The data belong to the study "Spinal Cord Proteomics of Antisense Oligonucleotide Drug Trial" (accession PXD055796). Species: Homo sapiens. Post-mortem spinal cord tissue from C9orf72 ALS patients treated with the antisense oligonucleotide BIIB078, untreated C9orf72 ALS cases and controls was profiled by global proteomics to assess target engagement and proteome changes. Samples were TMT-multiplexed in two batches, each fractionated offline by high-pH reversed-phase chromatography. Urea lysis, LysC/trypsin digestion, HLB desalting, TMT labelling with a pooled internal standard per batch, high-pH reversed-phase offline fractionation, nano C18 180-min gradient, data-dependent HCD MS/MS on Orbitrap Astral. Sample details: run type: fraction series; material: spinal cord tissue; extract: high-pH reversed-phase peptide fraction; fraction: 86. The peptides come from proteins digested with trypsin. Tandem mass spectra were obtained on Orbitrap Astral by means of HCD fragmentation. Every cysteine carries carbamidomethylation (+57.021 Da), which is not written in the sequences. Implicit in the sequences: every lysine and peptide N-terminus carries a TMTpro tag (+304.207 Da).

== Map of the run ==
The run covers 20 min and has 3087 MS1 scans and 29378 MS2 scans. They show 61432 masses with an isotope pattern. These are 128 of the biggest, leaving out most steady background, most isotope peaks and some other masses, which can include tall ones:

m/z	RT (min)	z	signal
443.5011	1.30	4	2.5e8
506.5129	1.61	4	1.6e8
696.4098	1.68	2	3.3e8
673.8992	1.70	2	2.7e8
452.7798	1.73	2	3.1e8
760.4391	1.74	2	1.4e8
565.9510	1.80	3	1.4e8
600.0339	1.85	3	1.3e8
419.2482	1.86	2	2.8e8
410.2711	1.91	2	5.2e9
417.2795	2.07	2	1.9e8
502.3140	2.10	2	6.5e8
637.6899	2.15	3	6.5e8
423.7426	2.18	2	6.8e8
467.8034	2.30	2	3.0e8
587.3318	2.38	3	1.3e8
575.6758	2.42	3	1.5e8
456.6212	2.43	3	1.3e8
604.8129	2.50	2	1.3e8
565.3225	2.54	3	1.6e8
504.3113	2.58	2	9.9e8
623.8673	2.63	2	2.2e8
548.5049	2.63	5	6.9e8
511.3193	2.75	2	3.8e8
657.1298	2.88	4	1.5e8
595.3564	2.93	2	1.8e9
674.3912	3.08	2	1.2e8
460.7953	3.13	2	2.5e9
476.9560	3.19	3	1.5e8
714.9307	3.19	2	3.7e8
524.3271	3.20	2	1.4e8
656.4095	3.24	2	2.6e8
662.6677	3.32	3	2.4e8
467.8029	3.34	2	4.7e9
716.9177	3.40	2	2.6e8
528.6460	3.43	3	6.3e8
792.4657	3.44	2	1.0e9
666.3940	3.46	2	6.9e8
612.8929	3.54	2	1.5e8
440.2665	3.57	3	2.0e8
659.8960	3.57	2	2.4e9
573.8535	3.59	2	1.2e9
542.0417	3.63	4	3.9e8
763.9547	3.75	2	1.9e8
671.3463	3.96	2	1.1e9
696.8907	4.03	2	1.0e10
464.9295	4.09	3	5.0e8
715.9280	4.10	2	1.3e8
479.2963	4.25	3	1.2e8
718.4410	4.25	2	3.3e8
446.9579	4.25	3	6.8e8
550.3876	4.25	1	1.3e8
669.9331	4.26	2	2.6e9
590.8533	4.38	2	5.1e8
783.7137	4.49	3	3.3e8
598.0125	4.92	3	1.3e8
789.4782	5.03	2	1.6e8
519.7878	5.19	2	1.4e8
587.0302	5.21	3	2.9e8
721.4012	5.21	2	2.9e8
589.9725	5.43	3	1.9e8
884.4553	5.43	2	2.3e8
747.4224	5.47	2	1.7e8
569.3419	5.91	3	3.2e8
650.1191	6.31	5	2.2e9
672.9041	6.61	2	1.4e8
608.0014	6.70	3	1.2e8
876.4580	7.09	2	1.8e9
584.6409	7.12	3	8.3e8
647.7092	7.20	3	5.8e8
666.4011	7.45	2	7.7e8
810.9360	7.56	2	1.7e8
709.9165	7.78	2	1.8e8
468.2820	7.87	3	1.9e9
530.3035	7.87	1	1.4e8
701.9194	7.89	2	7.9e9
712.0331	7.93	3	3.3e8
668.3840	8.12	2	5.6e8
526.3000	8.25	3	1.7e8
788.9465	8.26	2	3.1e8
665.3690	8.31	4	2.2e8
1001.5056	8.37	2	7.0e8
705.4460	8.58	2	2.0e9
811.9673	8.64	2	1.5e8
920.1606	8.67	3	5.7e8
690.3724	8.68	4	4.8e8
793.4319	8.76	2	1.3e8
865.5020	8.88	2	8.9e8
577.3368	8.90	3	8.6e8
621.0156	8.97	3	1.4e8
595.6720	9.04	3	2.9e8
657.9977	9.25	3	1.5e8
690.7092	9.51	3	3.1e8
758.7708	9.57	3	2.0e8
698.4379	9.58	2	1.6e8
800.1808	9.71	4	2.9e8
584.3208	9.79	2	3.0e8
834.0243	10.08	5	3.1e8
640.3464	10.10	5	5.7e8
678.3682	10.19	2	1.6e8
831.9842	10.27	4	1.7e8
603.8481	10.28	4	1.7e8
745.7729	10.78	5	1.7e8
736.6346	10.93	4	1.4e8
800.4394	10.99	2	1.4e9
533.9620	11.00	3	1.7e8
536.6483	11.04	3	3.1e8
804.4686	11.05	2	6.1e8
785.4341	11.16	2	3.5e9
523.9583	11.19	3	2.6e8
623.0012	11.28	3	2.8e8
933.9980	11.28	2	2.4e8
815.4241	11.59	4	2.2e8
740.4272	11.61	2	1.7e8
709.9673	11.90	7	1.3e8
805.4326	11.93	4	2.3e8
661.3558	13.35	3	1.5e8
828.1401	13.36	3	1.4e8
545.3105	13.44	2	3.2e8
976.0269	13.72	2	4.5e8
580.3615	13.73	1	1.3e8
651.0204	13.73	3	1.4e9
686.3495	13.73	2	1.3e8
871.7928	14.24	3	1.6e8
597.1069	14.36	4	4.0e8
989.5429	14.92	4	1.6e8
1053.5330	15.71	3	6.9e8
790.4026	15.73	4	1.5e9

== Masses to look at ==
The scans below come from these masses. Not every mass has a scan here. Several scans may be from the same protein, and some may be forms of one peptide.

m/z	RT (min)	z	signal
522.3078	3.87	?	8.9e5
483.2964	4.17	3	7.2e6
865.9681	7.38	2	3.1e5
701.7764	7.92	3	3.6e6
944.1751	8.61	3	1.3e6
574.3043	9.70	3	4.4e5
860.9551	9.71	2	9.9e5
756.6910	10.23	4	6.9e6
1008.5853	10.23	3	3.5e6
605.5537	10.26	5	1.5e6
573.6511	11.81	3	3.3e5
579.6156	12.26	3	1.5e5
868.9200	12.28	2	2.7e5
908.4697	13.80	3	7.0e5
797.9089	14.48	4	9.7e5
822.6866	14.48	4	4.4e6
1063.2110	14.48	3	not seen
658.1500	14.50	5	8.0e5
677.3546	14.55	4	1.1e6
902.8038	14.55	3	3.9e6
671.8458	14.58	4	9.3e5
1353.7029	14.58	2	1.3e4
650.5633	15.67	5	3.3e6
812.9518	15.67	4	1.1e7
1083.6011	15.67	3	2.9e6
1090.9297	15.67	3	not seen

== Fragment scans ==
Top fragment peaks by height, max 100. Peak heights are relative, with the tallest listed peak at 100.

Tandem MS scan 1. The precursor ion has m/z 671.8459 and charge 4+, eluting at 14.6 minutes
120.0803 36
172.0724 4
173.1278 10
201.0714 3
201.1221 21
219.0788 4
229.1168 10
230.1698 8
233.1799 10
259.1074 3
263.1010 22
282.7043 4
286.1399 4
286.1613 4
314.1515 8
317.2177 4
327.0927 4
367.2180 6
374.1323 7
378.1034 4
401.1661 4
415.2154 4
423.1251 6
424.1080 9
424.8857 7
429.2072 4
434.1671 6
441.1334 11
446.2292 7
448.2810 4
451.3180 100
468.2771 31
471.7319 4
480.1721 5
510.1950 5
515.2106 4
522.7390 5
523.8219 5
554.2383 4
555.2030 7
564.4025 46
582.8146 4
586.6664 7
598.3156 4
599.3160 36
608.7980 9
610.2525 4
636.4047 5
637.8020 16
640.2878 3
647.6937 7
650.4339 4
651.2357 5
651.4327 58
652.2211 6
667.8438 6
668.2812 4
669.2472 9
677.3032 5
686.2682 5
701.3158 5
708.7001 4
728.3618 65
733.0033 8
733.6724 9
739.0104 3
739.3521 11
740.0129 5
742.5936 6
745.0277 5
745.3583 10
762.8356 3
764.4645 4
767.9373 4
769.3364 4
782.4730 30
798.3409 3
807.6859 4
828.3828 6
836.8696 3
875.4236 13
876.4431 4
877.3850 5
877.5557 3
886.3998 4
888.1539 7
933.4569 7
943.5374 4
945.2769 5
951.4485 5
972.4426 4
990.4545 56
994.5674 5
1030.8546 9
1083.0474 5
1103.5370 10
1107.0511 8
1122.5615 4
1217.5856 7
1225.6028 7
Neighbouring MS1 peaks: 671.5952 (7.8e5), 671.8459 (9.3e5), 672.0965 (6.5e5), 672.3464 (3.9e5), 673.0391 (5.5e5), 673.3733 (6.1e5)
Explained peaks: 451.3180 y1 | 728.3618 b3 | 651.4327 y3 | 990.4545 b5 | 564.4025 y2 | 120.0803 imm F | 599.3160 b2 | 468.2771 b1 | 782.4730 y4 | 263.1010 internal FD | 201.1221 internal SL | 875.4236 b4 | 173.1278 internal SL-CO | 1103.5370 b6 | 229.1168 internal DL | 1217.5856 b7 | 401.1661 internal GDID | 282.7043 y2++ | 219.0788 internal MS | 172.0724 internal NG | 286.1399 internal GDI | 972.4426 b5-H2O | 448.2810 y5++ | 764.4645 y4-H2O | 317.2177 y3-H2O++
Interpretation: YMEFDLNGNGDIDIMSLK picked at isotope +1 (confidence 99%)
Protein: Allograft inflammatory factor 1 (AIF1, P55008)

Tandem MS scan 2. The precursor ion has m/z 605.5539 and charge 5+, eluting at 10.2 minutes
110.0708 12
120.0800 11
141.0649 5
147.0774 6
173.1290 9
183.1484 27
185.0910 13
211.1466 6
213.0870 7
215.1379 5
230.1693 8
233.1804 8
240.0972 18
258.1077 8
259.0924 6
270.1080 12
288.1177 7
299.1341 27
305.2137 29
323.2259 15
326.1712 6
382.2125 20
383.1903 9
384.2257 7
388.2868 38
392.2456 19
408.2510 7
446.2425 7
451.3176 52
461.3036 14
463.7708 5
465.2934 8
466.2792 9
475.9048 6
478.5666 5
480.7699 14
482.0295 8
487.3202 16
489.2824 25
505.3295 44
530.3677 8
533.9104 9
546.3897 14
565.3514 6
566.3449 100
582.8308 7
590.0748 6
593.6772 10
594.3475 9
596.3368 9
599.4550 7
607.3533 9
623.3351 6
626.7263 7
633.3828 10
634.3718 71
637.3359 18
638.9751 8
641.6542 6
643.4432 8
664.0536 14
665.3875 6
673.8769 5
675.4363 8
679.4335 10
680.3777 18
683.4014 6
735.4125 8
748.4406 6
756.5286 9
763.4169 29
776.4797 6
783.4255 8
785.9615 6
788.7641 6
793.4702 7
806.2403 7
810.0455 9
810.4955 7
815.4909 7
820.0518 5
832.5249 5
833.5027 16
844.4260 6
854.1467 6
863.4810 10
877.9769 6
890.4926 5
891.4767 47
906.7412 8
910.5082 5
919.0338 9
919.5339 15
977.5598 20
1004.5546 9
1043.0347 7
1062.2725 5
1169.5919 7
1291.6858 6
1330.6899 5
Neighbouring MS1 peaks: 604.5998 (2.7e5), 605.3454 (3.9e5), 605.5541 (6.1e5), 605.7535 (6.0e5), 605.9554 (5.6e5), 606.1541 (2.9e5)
Explained peaks: 566.3449 y2 | 634.3718 b3 | 451.3176 y1 | 891.4767 b5 | 505.3295 b2 | 763.4169 b4 | 305.2137 cleaved tag | 299.1341 internal PSN | 489.2824 y6++ | 977.5598 y6 | 392.2456 b1 | 487.3202 b2-H2O | 919.5339 b11++ M+1 | 480.7699 y6-NH3++ | 270.1080 internal GTE-H2O | 679.4335 y3 | 863.4810 y5-NH3 | 1004.5546 b6 | 756.5286 internal IKPI | 594.3475 y8++ | 919.0338 b11++ | 643.4432 internal IKP | 675.4363 internal EIK | 288.1177 internal GTE | 793.4702 y4 | 810.4955 y9++ | 776.4797 internal TEIK | 1291.6858 b9 | 910.5082 b11-NH3++
Interpretation: SIEEQLGTEIKPIPSNIDK (confidence 99%)
Protein: Probable ATP-dependent RNA helicase DDX6 (DDX6, P26196)

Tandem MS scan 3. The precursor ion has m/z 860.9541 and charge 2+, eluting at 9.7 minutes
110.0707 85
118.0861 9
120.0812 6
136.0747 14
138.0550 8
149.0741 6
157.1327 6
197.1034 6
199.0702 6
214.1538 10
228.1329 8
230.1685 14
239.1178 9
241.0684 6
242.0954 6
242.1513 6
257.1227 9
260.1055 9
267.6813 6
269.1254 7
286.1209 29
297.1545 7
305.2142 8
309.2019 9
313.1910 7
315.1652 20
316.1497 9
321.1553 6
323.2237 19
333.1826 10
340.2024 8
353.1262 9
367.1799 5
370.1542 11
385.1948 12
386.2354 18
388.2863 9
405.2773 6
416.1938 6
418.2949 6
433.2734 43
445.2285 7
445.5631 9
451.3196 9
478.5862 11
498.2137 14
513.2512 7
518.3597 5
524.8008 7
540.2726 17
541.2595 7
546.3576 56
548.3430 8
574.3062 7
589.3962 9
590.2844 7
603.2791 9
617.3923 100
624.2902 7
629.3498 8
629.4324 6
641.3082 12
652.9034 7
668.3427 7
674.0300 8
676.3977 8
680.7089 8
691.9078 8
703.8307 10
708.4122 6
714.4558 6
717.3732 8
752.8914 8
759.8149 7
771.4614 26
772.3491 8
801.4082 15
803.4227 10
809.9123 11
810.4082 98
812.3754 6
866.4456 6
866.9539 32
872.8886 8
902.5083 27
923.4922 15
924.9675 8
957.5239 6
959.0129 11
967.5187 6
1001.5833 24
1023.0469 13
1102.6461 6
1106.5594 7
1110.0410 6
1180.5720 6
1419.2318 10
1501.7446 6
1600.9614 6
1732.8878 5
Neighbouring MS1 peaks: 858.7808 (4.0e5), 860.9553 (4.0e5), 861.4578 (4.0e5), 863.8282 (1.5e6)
Explained peaks: 617.3923 b3 | 546.3576 b2 | 433.2734 b1 | 286.1209 internal PGM | 902.5083 b6 | 771.4614 b5 | 1001.5833 b7 | 315.1652 y3-H2O | 801.4082 y7-H2O | 641.3082 internal PGMVQQ | 333.1826 y3 | 589.3962 a3 | 118.0861 y1 | 316.1497 y3-NH3 | 305.2142 cleaved tag | 513.2512 internal PGMVQ | 405.2773 a1 | 714.4558 b4 | 416.1938 internal GMVQ | 518.3597 a2
Interpretation: QLAPGMVQQMQSV (confidence 99%)
Protein: DnaJ homolog subfamily A member 2 (DNAJA2, O60884)

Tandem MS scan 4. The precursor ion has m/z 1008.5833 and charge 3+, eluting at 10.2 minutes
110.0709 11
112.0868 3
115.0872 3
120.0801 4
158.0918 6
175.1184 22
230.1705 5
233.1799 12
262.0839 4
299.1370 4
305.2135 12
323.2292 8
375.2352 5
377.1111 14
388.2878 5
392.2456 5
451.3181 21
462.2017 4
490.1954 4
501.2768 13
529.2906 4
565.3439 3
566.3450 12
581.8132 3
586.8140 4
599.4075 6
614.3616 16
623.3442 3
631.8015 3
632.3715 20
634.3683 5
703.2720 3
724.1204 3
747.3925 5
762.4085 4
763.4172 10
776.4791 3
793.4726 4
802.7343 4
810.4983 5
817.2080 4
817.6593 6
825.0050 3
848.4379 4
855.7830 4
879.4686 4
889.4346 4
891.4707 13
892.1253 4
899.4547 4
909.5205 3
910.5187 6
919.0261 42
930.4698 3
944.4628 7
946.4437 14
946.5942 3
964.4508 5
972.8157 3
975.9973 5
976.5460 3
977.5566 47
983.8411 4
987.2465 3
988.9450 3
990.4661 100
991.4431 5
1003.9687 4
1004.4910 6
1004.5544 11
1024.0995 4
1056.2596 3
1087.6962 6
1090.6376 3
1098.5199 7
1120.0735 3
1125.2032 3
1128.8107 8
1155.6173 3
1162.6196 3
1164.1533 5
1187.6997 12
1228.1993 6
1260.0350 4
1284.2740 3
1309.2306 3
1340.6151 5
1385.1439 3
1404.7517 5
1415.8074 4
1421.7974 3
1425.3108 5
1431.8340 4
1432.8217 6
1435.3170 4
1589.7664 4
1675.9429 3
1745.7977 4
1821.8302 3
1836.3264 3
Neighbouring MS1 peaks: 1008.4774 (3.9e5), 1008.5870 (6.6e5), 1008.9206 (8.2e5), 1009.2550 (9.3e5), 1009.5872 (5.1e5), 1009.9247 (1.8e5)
The same neutral mass as scan 2, at another charge and at about the same time. The peaks in common include that scan's b5, b6, b11++, y1, y2, y4, y6 and y9++.
Explained peaks: 977.5566 y6 | 919.0261 b11++ | 451.3181 y1 | 891.4707 b5 | 1187.6997 y8 | 305.2135 cleaved tag | 566.3450 y2 | 1004.5544 b6 | 763.4172 b4 | 910.5187 b11-NH3++ | 1164.1533 b16-H2O++ | 1404.7517 b10 | 634.3683 b3 | 392.2456 b1 | 810.4983 y9++ | 1024.0995 b13++ | 793.4726 y4 | 1090.6376 y7 | 776.4791 internal TEIK | 1162.6196 b8
Interpretation: SIEEQLGTEIKPIPSNIDK (confidence 99%)
Protein: Probable ATP-dependent RNA helicase DDX6 (DDX6, P26196)

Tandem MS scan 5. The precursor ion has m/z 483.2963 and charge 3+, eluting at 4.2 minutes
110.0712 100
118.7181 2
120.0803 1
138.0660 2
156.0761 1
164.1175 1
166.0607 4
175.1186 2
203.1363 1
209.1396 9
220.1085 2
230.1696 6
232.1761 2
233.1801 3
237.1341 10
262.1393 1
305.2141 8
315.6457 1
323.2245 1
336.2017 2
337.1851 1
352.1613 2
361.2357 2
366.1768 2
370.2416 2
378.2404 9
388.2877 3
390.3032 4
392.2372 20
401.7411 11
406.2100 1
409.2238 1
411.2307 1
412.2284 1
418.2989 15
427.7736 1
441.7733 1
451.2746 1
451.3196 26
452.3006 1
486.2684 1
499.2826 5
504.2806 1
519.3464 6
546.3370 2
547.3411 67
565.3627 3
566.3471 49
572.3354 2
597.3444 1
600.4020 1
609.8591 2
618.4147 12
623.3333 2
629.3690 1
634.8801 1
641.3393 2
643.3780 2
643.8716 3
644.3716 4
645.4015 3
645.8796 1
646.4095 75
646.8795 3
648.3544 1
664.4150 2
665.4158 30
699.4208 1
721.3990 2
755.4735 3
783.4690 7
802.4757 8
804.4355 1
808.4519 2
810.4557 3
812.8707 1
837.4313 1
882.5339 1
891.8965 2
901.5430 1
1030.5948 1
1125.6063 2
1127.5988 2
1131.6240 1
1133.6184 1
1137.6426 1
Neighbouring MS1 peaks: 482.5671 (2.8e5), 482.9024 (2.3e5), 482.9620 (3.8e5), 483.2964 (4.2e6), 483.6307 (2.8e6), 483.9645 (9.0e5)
Explained peaks: 110.0712 imm H | 646.4095 b3 | 547.3411 b2 | 566.3471 y2 | 665.4158 y3 | 451.3196 y1 | 392.2372 b4++ | 418.2989 b1 | 618.4147 a3 | 401.7411 y4++ | 237.1341 internal VH | 209.1396 internal VH-CO | 305.2141 cleaved tag | 802.4757 y4 | 783.4690 b4 | 519.3464 a2 | 499.2826 b6++ | 390.3032 a1 | 755.4735 a4 | 366.1768 internal EVH | 336.2017 internal VHV | 352.1613 internal HVD | 1030.5948 y6 | 882.5339 b5 | 441.7733 b5++ | 901.5430 y5 | 451.2746 y5++
Interpretation: LEVHVDK (confidence 99%)
Protein: DnaJ homolog subfamily A member 2 (DNAJA2, O60884)

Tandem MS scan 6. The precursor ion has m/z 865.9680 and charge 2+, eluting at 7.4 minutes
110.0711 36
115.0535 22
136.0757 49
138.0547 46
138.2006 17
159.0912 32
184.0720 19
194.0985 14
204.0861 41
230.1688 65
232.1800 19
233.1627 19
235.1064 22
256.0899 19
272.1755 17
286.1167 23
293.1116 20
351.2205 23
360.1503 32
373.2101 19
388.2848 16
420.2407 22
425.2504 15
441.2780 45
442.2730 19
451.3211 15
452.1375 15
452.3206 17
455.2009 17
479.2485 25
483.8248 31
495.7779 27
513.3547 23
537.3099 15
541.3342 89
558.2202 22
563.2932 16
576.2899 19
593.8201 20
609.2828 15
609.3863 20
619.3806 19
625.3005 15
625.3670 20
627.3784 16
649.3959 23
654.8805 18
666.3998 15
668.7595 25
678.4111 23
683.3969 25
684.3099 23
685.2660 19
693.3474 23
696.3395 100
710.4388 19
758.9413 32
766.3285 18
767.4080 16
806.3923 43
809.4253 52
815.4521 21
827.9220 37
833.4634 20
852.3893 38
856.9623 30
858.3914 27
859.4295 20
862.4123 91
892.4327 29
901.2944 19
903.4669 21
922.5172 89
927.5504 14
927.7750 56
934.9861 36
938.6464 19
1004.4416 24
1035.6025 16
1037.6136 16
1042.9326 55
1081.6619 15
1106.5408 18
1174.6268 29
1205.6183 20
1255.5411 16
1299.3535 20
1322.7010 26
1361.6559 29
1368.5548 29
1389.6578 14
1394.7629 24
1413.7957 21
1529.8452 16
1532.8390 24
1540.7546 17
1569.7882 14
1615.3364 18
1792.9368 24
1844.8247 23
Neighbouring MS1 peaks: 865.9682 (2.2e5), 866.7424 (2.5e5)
Explained peaks: 696.3395 b3 | 922.5172 y6 | 809.4253 b4 | 856.9623 precursor-H2O++ | 609.3863 y3 | 710.4388 y4 | 1035.6025 y7 | 451.3211 y1
Interpretation: MEMLPDTTGK (confidence 90%)
Protein: Isoform 2 of Synaptopodin-2 (SYNPO2, Q9UMS6-2) (or a close relative)

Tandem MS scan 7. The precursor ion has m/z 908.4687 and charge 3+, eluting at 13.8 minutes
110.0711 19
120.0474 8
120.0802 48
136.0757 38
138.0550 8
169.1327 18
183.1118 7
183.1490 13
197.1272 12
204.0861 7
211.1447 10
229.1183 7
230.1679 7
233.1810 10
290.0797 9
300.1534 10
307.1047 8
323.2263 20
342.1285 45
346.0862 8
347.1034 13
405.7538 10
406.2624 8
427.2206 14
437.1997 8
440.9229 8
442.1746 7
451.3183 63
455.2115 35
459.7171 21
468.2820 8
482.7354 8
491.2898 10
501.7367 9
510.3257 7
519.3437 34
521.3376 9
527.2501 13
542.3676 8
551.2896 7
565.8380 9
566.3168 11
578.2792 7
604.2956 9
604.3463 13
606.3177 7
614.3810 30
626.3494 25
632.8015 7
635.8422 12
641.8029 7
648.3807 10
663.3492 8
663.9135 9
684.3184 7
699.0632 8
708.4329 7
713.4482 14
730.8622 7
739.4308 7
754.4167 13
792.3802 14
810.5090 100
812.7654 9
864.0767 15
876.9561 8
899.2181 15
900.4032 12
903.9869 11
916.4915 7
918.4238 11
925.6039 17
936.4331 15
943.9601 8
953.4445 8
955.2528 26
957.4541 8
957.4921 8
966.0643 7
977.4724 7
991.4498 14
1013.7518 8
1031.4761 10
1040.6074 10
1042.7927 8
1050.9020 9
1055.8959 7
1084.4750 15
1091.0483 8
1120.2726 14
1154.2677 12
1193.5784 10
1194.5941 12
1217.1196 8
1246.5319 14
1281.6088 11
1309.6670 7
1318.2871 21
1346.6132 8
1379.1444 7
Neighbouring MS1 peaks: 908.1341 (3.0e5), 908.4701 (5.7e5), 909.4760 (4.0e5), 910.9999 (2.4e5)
Explained peaks: 451.3183 y1 | 342.1285 internal PED | 136.0757 imm Y | 455.2115 internal PEDL | 614.3810 y2 | 936.4331 b6 | 1246.5319 b8 | 792.3802 b4 | 713.4482 y3 | 1281.6088 b9-CH4SO | 918.4238 b6-H2O | 491.2898 b1 | 405.7538 y4++ | 957.4921 y14-NH3++ | 510.3257 y6-NH3++ | 606.3177 b2
Interpretation: WDGEGSM[+15.9949]YVPEDLLPVYK picked at isotope +1 (confidence 98%)
Protein: Pyridoxal kinase (PDXK, O00764)

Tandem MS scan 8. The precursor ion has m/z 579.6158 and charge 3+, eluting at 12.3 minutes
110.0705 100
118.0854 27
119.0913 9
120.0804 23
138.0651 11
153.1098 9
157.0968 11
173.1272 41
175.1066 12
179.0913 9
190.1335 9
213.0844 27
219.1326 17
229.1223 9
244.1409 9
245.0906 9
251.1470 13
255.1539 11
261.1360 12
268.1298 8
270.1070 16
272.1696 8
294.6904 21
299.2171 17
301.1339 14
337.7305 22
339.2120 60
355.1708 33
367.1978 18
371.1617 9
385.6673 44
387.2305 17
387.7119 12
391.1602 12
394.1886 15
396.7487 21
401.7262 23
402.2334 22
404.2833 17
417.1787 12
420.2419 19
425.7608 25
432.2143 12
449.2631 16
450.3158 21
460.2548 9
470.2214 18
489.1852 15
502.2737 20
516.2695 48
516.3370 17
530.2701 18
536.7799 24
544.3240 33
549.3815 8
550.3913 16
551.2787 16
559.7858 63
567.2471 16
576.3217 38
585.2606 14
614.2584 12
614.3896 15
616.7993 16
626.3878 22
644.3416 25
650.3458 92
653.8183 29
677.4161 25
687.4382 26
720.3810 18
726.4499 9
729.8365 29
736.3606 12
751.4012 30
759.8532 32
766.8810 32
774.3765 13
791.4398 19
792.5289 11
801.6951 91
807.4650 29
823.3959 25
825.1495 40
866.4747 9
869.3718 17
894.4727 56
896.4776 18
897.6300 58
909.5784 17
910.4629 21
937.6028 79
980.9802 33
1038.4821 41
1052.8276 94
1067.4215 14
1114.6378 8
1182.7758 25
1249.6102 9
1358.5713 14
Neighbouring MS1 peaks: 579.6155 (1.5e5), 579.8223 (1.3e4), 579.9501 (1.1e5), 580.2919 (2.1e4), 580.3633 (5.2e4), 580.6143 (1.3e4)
Explained peaks: 110.0705 imm H | 650.3458 b3 | 559.7858 b7++ | 894.4727 b5 | 516.2695 b6++ | 759.8532 b11++ | 653.8183 b9++ | 118.0854 y1 | 470.2214 y5-H2O | 219.1326 y2 | 404.2833 b1 | 270.1070 internal GPD | 1249.6102 b8 | 866.4747 a5
Interpretation: VMDMLHSMGPDTV (confidence 99%)
Protein: Pyridoxal kinase (PDXK, O00764)

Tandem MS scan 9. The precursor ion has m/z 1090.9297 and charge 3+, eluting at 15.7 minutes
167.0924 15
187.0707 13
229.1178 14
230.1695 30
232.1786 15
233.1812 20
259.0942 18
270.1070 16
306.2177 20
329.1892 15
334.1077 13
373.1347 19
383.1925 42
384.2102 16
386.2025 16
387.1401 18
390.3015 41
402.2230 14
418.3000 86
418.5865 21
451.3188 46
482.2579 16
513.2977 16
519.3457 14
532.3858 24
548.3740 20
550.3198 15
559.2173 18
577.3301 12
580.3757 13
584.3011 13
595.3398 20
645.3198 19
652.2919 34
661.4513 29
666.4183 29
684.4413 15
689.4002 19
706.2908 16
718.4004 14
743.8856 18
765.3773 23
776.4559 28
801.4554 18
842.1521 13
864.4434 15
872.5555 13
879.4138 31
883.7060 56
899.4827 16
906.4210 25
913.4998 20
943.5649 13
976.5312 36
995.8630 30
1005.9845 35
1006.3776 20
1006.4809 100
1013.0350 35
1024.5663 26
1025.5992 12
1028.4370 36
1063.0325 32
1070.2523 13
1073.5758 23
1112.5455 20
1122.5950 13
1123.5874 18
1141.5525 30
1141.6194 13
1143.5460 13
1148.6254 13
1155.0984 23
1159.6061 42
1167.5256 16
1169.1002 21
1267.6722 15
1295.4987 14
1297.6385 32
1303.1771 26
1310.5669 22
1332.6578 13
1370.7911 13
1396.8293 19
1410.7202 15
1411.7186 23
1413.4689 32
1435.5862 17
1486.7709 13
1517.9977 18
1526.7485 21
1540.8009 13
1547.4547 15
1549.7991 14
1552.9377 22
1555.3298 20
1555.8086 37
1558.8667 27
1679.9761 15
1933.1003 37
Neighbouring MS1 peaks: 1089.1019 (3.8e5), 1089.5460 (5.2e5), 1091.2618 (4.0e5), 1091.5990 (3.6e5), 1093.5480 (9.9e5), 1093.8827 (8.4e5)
Explained peaks: none
Interpretation: none found

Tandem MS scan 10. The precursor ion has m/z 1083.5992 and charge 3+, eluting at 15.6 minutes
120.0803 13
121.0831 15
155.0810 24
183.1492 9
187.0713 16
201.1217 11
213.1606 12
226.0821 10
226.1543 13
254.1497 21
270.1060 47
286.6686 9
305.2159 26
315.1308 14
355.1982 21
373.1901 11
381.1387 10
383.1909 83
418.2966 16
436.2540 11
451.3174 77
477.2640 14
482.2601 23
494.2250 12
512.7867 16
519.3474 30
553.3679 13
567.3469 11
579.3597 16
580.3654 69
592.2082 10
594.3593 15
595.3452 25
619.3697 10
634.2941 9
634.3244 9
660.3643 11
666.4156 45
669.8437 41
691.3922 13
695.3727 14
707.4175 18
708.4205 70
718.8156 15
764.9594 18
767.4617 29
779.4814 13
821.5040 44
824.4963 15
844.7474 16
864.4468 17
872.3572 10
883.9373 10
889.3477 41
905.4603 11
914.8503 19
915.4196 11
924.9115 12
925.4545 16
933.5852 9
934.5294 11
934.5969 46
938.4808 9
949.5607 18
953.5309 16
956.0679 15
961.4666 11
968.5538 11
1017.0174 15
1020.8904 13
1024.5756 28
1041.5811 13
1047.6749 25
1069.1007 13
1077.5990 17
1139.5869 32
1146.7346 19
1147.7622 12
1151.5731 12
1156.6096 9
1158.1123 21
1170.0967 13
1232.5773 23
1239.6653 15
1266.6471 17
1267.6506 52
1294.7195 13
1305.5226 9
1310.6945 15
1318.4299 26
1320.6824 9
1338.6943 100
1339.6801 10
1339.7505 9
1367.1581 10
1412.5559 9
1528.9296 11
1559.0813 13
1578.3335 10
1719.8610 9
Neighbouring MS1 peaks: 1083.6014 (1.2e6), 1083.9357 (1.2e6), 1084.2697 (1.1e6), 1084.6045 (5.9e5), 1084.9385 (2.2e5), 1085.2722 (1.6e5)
Explained peaks: 1338.6943 b10 | 383.1909 internal PGVE | 451.3174 y1 | 708.4205 y3 | 580.3654 y2 | 1267.6506 b9 | 934.5969 y5 | 666.4156 b3 | 821.5040 y4 | 1139.5869 b8 | 519.3474 b2 | 767.4617 b4 | 1024.5756 b7 | 305.2159 cleaved tag | 1047.6749 y6 | 595.3452 internal PGDIVL | 155.0810 internal PG | 482.2601 internal PGDIV | 254.1497 internal PGV | 1146.7346 y7 | 764.9594 y11++ | 1077.5990 precursor-H2O+++ | 953.5309 b6 | 418.2966 b1 | 187.0713 internal GE | 956.0679 y15++ | 824.4963 b5 | 1310.6945 a10 | 315.1308 internal ADQ | 120.0803 imm F | 691.3922 y3-NH3 | 213.1606 internal IV | 1528.9296 y11 | 1320.6824 b10-H2O
Interpretation: ITFTGEADQAPGVEPGDIVLLLQEK (confidence 99%)
Protein: DnaJ homolog subfamily A member 2 (DNAJA2, O60884)

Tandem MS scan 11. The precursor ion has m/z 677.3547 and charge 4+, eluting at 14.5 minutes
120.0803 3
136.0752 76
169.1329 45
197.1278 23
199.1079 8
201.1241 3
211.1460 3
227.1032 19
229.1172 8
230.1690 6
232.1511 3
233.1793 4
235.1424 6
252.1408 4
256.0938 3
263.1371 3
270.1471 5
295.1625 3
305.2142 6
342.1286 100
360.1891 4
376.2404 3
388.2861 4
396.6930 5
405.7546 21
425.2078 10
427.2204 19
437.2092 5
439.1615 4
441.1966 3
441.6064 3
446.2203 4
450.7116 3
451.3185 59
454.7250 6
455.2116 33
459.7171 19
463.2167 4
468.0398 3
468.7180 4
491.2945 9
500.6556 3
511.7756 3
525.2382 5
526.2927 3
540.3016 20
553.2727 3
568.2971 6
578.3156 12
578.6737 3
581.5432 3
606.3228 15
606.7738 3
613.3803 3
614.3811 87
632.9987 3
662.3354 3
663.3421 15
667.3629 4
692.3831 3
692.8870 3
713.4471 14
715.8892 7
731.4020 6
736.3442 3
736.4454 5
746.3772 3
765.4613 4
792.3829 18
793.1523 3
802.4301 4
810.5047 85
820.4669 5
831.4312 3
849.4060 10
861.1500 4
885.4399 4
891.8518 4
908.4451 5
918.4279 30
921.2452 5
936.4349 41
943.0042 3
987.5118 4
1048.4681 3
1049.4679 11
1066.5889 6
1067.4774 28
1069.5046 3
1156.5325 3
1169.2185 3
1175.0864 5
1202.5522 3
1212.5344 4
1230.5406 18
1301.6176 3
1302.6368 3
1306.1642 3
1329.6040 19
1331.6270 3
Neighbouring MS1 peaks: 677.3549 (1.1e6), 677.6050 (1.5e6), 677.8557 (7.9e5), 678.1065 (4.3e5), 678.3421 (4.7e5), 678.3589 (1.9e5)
Explained peaks: 342.1286 internal PED | 614.3811 y2 | 810.5047 y4 | 136.0752 imm Y | 451.3185 y1 | 169.1329 internal VP-CO | 936.4349 b6 | 455.2116 internal PEDL | 918.4279 b6-H2O | 1067.4774 b7 | 197.1278 internal VP | 405.7546 y4++ | 227.1032 internal PE | 1329.6040 b9 | 792.3829 b4 | 1230.5406 b8 | 663.3421 b3 | 606.3228 b2 | 713.4471 y3 | 1049.4679 b7-H2O | 849.4060 b5 | 491.2945 b1 | 199.1079 internal PE-CO | 229.1172 internal DL | 305.2142 cleaved tag | 568.2971 internal PEDLL | 235.1424 internal YV-CO | 908.4451 a6 | 820.4669 y11++ | 360.1891 internal YVP | 439.1615 internal GSMY | 1212.5344 b8-H2O | 211.1460 internal LP | 441.1966 internal VPED | 1301.6176 a9 | 201.1241 internal DL-CO | 1202.5522 a8 | 263.1371 internal YV
Interpretation: WDGEGSMYVPEDLLPVYK (confidence 99%)
Protein: Pyridoxal kinase (PDXK, O00764)

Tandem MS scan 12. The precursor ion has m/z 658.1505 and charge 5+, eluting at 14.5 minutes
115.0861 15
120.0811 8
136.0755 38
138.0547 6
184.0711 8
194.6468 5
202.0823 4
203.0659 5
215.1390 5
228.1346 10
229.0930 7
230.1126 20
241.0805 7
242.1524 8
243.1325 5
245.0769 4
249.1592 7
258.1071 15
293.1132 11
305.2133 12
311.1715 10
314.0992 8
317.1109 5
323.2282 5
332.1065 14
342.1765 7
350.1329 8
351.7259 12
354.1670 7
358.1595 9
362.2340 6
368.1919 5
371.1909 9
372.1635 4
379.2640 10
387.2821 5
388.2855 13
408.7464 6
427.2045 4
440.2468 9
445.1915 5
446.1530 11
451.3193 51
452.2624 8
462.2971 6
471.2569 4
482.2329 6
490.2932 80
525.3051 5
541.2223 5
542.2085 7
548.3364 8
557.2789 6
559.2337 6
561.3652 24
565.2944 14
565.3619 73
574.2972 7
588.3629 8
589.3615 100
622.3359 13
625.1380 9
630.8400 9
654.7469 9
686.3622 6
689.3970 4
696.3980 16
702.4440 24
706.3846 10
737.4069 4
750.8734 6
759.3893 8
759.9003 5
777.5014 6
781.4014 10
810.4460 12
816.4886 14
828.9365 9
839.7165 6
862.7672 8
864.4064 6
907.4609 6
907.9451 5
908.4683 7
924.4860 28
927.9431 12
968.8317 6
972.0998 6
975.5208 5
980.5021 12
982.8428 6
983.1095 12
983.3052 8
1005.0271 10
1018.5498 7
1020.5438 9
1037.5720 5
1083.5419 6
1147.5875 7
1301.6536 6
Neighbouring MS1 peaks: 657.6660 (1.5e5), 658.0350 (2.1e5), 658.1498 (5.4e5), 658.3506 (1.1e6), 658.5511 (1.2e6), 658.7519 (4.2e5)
Explained peaks: 589.3615 b3 | 490.2932 b2 | 565.3619 y2 | 451.3193 y1 | 136.0755 imm Y | 924.4860 y5 | 702.4440 b4 | 561.3652 a3 | 230.1126 internal QE-CO | 696.3980 y3 | 258.1071 internal QE | 332.1065 internal SDE | 816.4886 b5 | 305.2133 cleaved tag | 810.4460 y4 | 293.1132 internal YE | 446.1530 internal NSDE | 228.1346 internal QV | 1005.0271 y14-NH3++ | 371.1909 internal ELQ | 358.1595 internal DEL | 1020.5438 y6-NH3 | 350.1329 internal YEG | 548.3364 y2-NH3 | 314.0992 internal SDE-H2O | 184.0711 internal NS-H2O | 229.0930 internal NN | 1147.5875 b8 | 1018.5498 b7 | 908.4683 y5-NH3 M+1 | 342.1765 internal LNN | 907.4609 y5-NH3 | 362.2340 b1 | 462.2971 a2 | 203.0659 internal SD | 243.1325 internal EL | 317.1109 internal NSD | 215.1390 internal EL-CO | 1037.5720 y6 | 445.1915 internal SDEL | 202.0823 internal NS | 245.0769 internal DE
Interpretation: GQVLNSDELQELYEGLRLNNMNK picked at isotope +1 (confidence 60%) / GQVLNSDELQ[+0.9840]ELYEGLRLNNMNK (confidence 25%) / GQVLNSDELQELYEGLRLN[+0.9840]NMNK (confidence 10%)
Deamidation and a 13C precursor both add about 1 Da.
Protein: Pyridoxal kinase (PDXK, O00764)

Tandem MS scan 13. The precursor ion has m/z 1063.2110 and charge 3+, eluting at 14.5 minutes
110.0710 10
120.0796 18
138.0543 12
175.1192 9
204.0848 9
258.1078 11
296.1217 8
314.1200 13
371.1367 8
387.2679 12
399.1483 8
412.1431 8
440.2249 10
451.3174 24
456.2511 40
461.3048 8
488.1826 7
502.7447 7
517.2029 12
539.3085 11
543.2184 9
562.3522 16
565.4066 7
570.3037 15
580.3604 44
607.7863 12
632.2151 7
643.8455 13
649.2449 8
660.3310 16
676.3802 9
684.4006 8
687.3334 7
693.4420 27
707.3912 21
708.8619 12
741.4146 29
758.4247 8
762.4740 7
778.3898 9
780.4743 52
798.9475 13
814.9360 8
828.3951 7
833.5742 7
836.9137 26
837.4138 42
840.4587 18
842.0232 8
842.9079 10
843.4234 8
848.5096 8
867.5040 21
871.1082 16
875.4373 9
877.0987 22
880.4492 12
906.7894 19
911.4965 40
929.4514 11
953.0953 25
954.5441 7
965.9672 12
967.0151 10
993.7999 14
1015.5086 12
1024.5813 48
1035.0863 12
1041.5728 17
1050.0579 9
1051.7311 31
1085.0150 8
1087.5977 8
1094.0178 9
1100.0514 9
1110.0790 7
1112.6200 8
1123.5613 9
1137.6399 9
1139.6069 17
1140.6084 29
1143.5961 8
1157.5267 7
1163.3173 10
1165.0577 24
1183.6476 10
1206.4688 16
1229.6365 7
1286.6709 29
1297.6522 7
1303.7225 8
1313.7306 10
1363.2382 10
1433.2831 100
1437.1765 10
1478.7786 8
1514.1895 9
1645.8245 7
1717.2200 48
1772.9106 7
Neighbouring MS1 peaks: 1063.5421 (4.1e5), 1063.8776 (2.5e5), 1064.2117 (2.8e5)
Explained peaks: 780.4743 y4 | 1024.5813 b6 | 580.3604 y2 | 911.4965 b5 | 1286.6709 b8 | 1140.6084 b7 M+1 | 693.4420 y3 | 451.3174 y1 | 867.5040 y5 | 840.4587 b4 | 120.0796 imm F | 1139.6069 b7 | 1041.5728 y7 | 562.3522 y2-H2O | 1015.5086 y16-H2O++ | 1112.6200 y8 | 954.5441 y6 | 762.4740 y4-H2O
Interpretation: LCYVALDFEQEMATVASSSSLEK picked at isotope +1 (confidence 99%)
Protein: POTE ankyrin domain family member F (POTEF, A5A3E0)

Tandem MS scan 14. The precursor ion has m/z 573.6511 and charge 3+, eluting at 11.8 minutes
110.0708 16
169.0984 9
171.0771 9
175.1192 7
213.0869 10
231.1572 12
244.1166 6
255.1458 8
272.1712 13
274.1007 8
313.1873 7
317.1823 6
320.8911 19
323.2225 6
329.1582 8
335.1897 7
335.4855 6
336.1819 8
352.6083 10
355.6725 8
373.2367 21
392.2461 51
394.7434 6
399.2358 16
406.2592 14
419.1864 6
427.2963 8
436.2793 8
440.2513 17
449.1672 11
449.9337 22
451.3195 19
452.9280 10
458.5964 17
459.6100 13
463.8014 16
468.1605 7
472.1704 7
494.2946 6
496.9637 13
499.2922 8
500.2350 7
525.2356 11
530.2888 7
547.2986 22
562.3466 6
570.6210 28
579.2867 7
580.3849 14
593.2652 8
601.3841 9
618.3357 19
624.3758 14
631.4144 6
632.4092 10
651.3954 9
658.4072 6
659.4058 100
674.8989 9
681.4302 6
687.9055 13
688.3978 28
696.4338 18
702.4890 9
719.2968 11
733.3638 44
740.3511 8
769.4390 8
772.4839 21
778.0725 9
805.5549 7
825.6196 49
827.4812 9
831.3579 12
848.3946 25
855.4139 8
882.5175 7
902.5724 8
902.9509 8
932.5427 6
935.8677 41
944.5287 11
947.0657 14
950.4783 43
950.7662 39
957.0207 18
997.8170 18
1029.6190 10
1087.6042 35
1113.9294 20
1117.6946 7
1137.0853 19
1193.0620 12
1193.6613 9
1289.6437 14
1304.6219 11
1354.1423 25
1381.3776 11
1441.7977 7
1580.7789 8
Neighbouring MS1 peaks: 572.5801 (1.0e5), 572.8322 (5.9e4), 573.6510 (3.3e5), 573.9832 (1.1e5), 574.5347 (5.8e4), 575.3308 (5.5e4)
Explained peaks: 659.4058 b4 | 392.2461 b1 | 733.3638 y6 | 848.3946 y7 | 547.2986 y4 | 772.4839 b5 | 618.3357 y5 | 272.1712 y2 | 831.3579 y7-NH3 | 449.1672 internal DDAF | 255.1458 y2-NH3 | 175.1192 y1 | 631.4144 a4
Interpretation: SPLGLVDDAFQPR (confidence 99%)
Protein: Isoform 2 of Synaptopodin-2 (SYNPO2, Q9UMS6-2)

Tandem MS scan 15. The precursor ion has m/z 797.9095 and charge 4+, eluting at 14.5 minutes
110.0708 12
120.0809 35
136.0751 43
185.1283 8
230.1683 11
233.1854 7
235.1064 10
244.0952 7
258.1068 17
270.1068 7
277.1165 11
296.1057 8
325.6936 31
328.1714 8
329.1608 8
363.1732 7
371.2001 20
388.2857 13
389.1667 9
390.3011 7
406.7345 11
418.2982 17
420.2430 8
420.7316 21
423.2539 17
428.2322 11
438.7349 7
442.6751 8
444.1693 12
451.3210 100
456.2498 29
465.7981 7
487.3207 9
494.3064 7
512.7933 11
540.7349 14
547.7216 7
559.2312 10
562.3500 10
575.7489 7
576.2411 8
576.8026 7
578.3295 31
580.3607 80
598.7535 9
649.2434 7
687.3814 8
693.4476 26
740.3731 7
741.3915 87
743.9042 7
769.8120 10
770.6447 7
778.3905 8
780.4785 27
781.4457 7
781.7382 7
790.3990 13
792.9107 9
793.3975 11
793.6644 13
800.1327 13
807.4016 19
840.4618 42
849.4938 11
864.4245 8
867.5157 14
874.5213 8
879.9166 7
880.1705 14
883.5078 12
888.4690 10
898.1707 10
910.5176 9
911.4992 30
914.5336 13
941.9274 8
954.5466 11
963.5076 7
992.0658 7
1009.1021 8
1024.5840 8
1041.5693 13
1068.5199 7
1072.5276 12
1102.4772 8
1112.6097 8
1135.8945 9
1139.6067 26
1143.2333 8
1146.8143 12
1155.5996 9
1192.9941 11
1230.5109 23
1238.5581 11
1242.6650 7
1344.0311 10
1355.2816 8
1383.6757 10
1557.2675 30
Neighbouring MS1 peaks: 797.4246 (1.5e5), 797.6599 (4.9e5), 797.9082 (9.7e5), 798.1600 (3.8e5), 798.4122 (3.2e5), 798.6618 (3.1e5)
Explained peaks: 451.3210 y1 | 741.3915 b3 | 580.3607 y2 | 136.0751 imm Y | 840.4618 b4 | 120.0809 imm F | 578.3295 b2 | 911.4992 b5 | 780.4785 y4 | 693.4476 y3 | 1139.6067 b7 | 418.2982 b1 | 258.1068 internal EQ | 867.5157 y5 | 1041.5693 y7 | 883.5078 a5 | 277.1165 internal FE | 954.5466 y6 | 849.4938 y5-H2O | 562.3500 y2-H2O | 792.9107 precursor-H2O++++ | 1024.5840 b6 | 1112.6097 y8 | 185.1283 internal AL | 390.3011 a1
Interpretation: LCYVALDFEQEMATVASSSSLEK picked at isotope +2 (confidence 98%)
Protein: POTE ankyrin domain family member F (POTEF, A5A3E0)

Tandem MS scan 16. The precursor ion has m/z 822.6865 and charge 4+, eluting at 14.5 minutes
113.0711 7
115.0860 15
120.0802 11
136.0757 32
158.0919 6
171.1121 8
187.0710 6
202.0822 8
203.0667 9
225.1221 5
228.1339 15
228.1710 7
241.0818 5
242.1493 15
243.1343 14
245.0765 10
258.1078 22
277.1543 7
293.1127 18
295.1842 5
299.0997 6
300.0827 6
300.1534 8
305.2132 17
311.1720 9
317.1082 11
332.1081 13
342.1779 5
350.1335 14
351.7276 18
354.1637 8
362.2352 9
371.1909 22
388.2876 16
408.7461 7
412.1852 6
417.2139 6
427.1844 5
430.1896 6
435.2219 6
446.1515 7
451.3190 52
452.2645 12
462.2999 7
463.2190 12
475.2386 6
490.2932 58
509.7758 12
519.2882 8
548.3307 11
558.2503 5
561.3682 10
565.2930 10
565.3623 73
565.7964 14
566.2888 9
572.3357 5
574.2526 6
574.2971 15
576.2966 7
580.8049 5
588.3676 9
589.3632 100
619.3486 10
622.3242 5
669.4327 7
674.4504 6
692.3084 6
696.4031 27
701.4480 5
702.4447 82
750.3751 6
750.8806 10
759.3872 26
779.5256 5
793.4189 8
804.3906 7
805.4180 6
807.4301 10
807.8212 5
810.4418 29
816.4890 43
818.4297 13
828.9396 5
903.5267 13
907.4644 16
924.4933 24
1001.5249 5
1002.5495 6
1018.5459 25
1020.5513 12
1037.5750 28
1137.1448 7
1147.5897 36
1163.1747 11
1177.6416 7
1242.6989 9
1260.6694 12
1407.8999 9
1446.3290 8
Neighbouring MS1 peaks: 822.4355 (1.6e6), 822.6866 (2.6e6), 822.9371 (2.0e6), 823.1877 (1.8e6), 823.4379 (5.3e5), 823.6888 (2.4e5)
Explained peaks: 589.3632 b3 | 702.4447 b4 | 565.3623 y2 | 490.2932 b2 | 451.3190 y1 | 816.4890 b5 | 1147.5897 b8 | 136.0757 imm Y | 810.4418 y4 | 1037.5750 y6 | 696.4031 y3 | 1018.5459 b7 | 924.4933 y5 | 293.1127 internal YE | 305.2132 cleaved tag | 907.4644 y5-NH3 | 228.1339 internal QV | 350.1335 internal YEG | 243.1343 internal EL | 332.1081 internal SDE | 903.5267 b6 | 463.2190 internal LYEG | 1260.6694 b9 | 1020.5513 y6-NH3 | 548.3307 y2-NH3 | 317.1082 internal NSD | 561.3682 a3 | 245.0765 internal DE | 362.2352 b1 | 203.0667 internal SD | 171.1121 internal GL | 793.4189 y4-NH3 | 202.0822 internal NS | 300.1534 internal EGL | 519.2882 y6++ | 446.1515 internal NSDE | 462.2999 a2 | 277.1543 internal LY | 299.0997 internal NSD-H2O | 187.0710 internal EG | 674.4504 a4 | 430.1896 internal LNSD | 572.3357 b3-NH3 | 1001.5249 b7-NH3 | 225.1221 internal EL-H2O | 342.1779 internal LNN
Interpretation: GQVLNSDELQ[+0.9840]ELYEGLRLNNMNK picked at isotope +1 (confidence 30%) / GQVLNSDELQELYEGLRLNNMNK picked at isotope +2 (confidence 30%) / GQVLNSDELQELYEGLRLN[+0.9840]NMNK picked at isotope +1 (confidence 25%)
Deamidation and a 13C precursor both add about 1 Da.
Protein: Pyridoxal kinase (PDXK, O00764)

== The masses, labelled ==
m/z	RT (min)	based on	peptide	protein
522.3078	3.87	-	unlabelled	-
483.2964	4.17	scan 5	LEVHVDK	DNAJA2
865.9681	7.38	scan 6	MEMLPDTTGK	SYNPO2 (or a close relative)
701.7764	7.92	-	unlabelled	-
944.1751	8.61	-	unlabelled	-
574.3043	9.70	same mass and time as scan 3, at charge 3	QLAPGMVQQMQSV	DNAJA2
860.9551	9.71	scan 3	QLAPGMVQQMQSV	DNAJA2
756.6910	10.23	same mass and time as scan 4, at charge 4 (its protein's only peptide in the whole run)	SIEEQLGTEIKPIPSNIDK	DDX6 (rests on one peptide)
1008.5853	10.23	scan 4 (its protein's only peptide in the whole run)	SIEEQLGTEIKPIPSNIDK	DDX6 (rests on one peptide)
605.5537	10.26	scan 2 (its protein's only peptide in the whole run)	SIEEQLGTEIKPIPSNIDK	DDX6 (rests on one peptide)
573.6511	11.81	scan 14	SPLGLVDDAFQPR	SYNPO2
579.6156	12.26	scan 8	VMDMLHSMGPDTV	PDXK
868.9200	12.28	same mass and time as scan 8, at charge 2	VMDMLHSMGPDTV	PDXK
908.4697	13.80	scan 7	WDGEGSM[+15.9949]YVPEDLLPVYK picked at isotope +1	PDXK
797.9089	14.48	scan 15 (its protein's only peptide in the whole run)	LCYVALDFEQEMATVASSSSLEK picked at isotope +2	POTEF (rests on one peptide)
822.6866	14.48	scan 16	GQVLNSDELQ[+0.9840]ELYEGLRLNNMNK picked at isotope +1 (uncertain)	PDXK
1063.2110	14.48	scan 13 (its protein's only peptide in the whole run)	LCYVALDFEQEMATVASSSSLEK picked at isotope +1	POTEF (rests on one peptide)
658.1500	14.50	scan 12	GQVLNSDELQELYEGLRLNNMNK picked at isotope +1 (uncertain)	PDXK
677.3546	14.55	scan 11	WDGEGSMYVPEDLLPVYK	PDXK
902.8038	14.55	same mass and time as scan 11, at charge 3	WDGEGSMYVPEDLLPVYK	PDXK
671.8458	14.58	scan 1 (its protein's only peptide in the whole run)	YMEFDLNGNGDIDIMSLK picked at isotope +1	AIF1 (rests on one peptide)
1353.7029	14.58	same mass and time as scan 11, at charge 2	WDGEGSMYVPEDLLPVYK	PDXK
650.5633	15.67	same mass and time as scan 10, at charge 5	ITFTGEADQAPGVEPGDIVLLLQEK	DNAJA2
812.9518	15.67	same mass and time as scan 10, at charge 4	ITFTGEADQAPGVEPGDIVLLLQEK	DNAJA2
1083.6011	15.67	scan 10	ITFTGEADQAPGVEPGDIVLLLQEK	DNAJA2
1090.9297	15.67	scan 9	unlabelled	-

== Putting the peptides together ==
- Scans 3, 5 and 10: 3 peptides of DnaJ homolog subfamily A member 2 (DNAJA2, O60884). These scans cover residues 173-185, 217-223 and 231-255 of its 412 residues.
- Scans 6 and 14: 2 peptides of Isoform 2 of Synaptopodin-2 (SYNPO2, Q9UMS6-2). These scans cover residues 481-490 and 1138-1150 of its 1261 residues. 1 of the peptides could also come from a close relative.
- Scans 7, 8, 11, 12 and 16: 3 peptides of Pyridoxal kinase (PDXK, O00764). These scans cover residues 54-76, 120-137 and 171-183 of its 312 residues.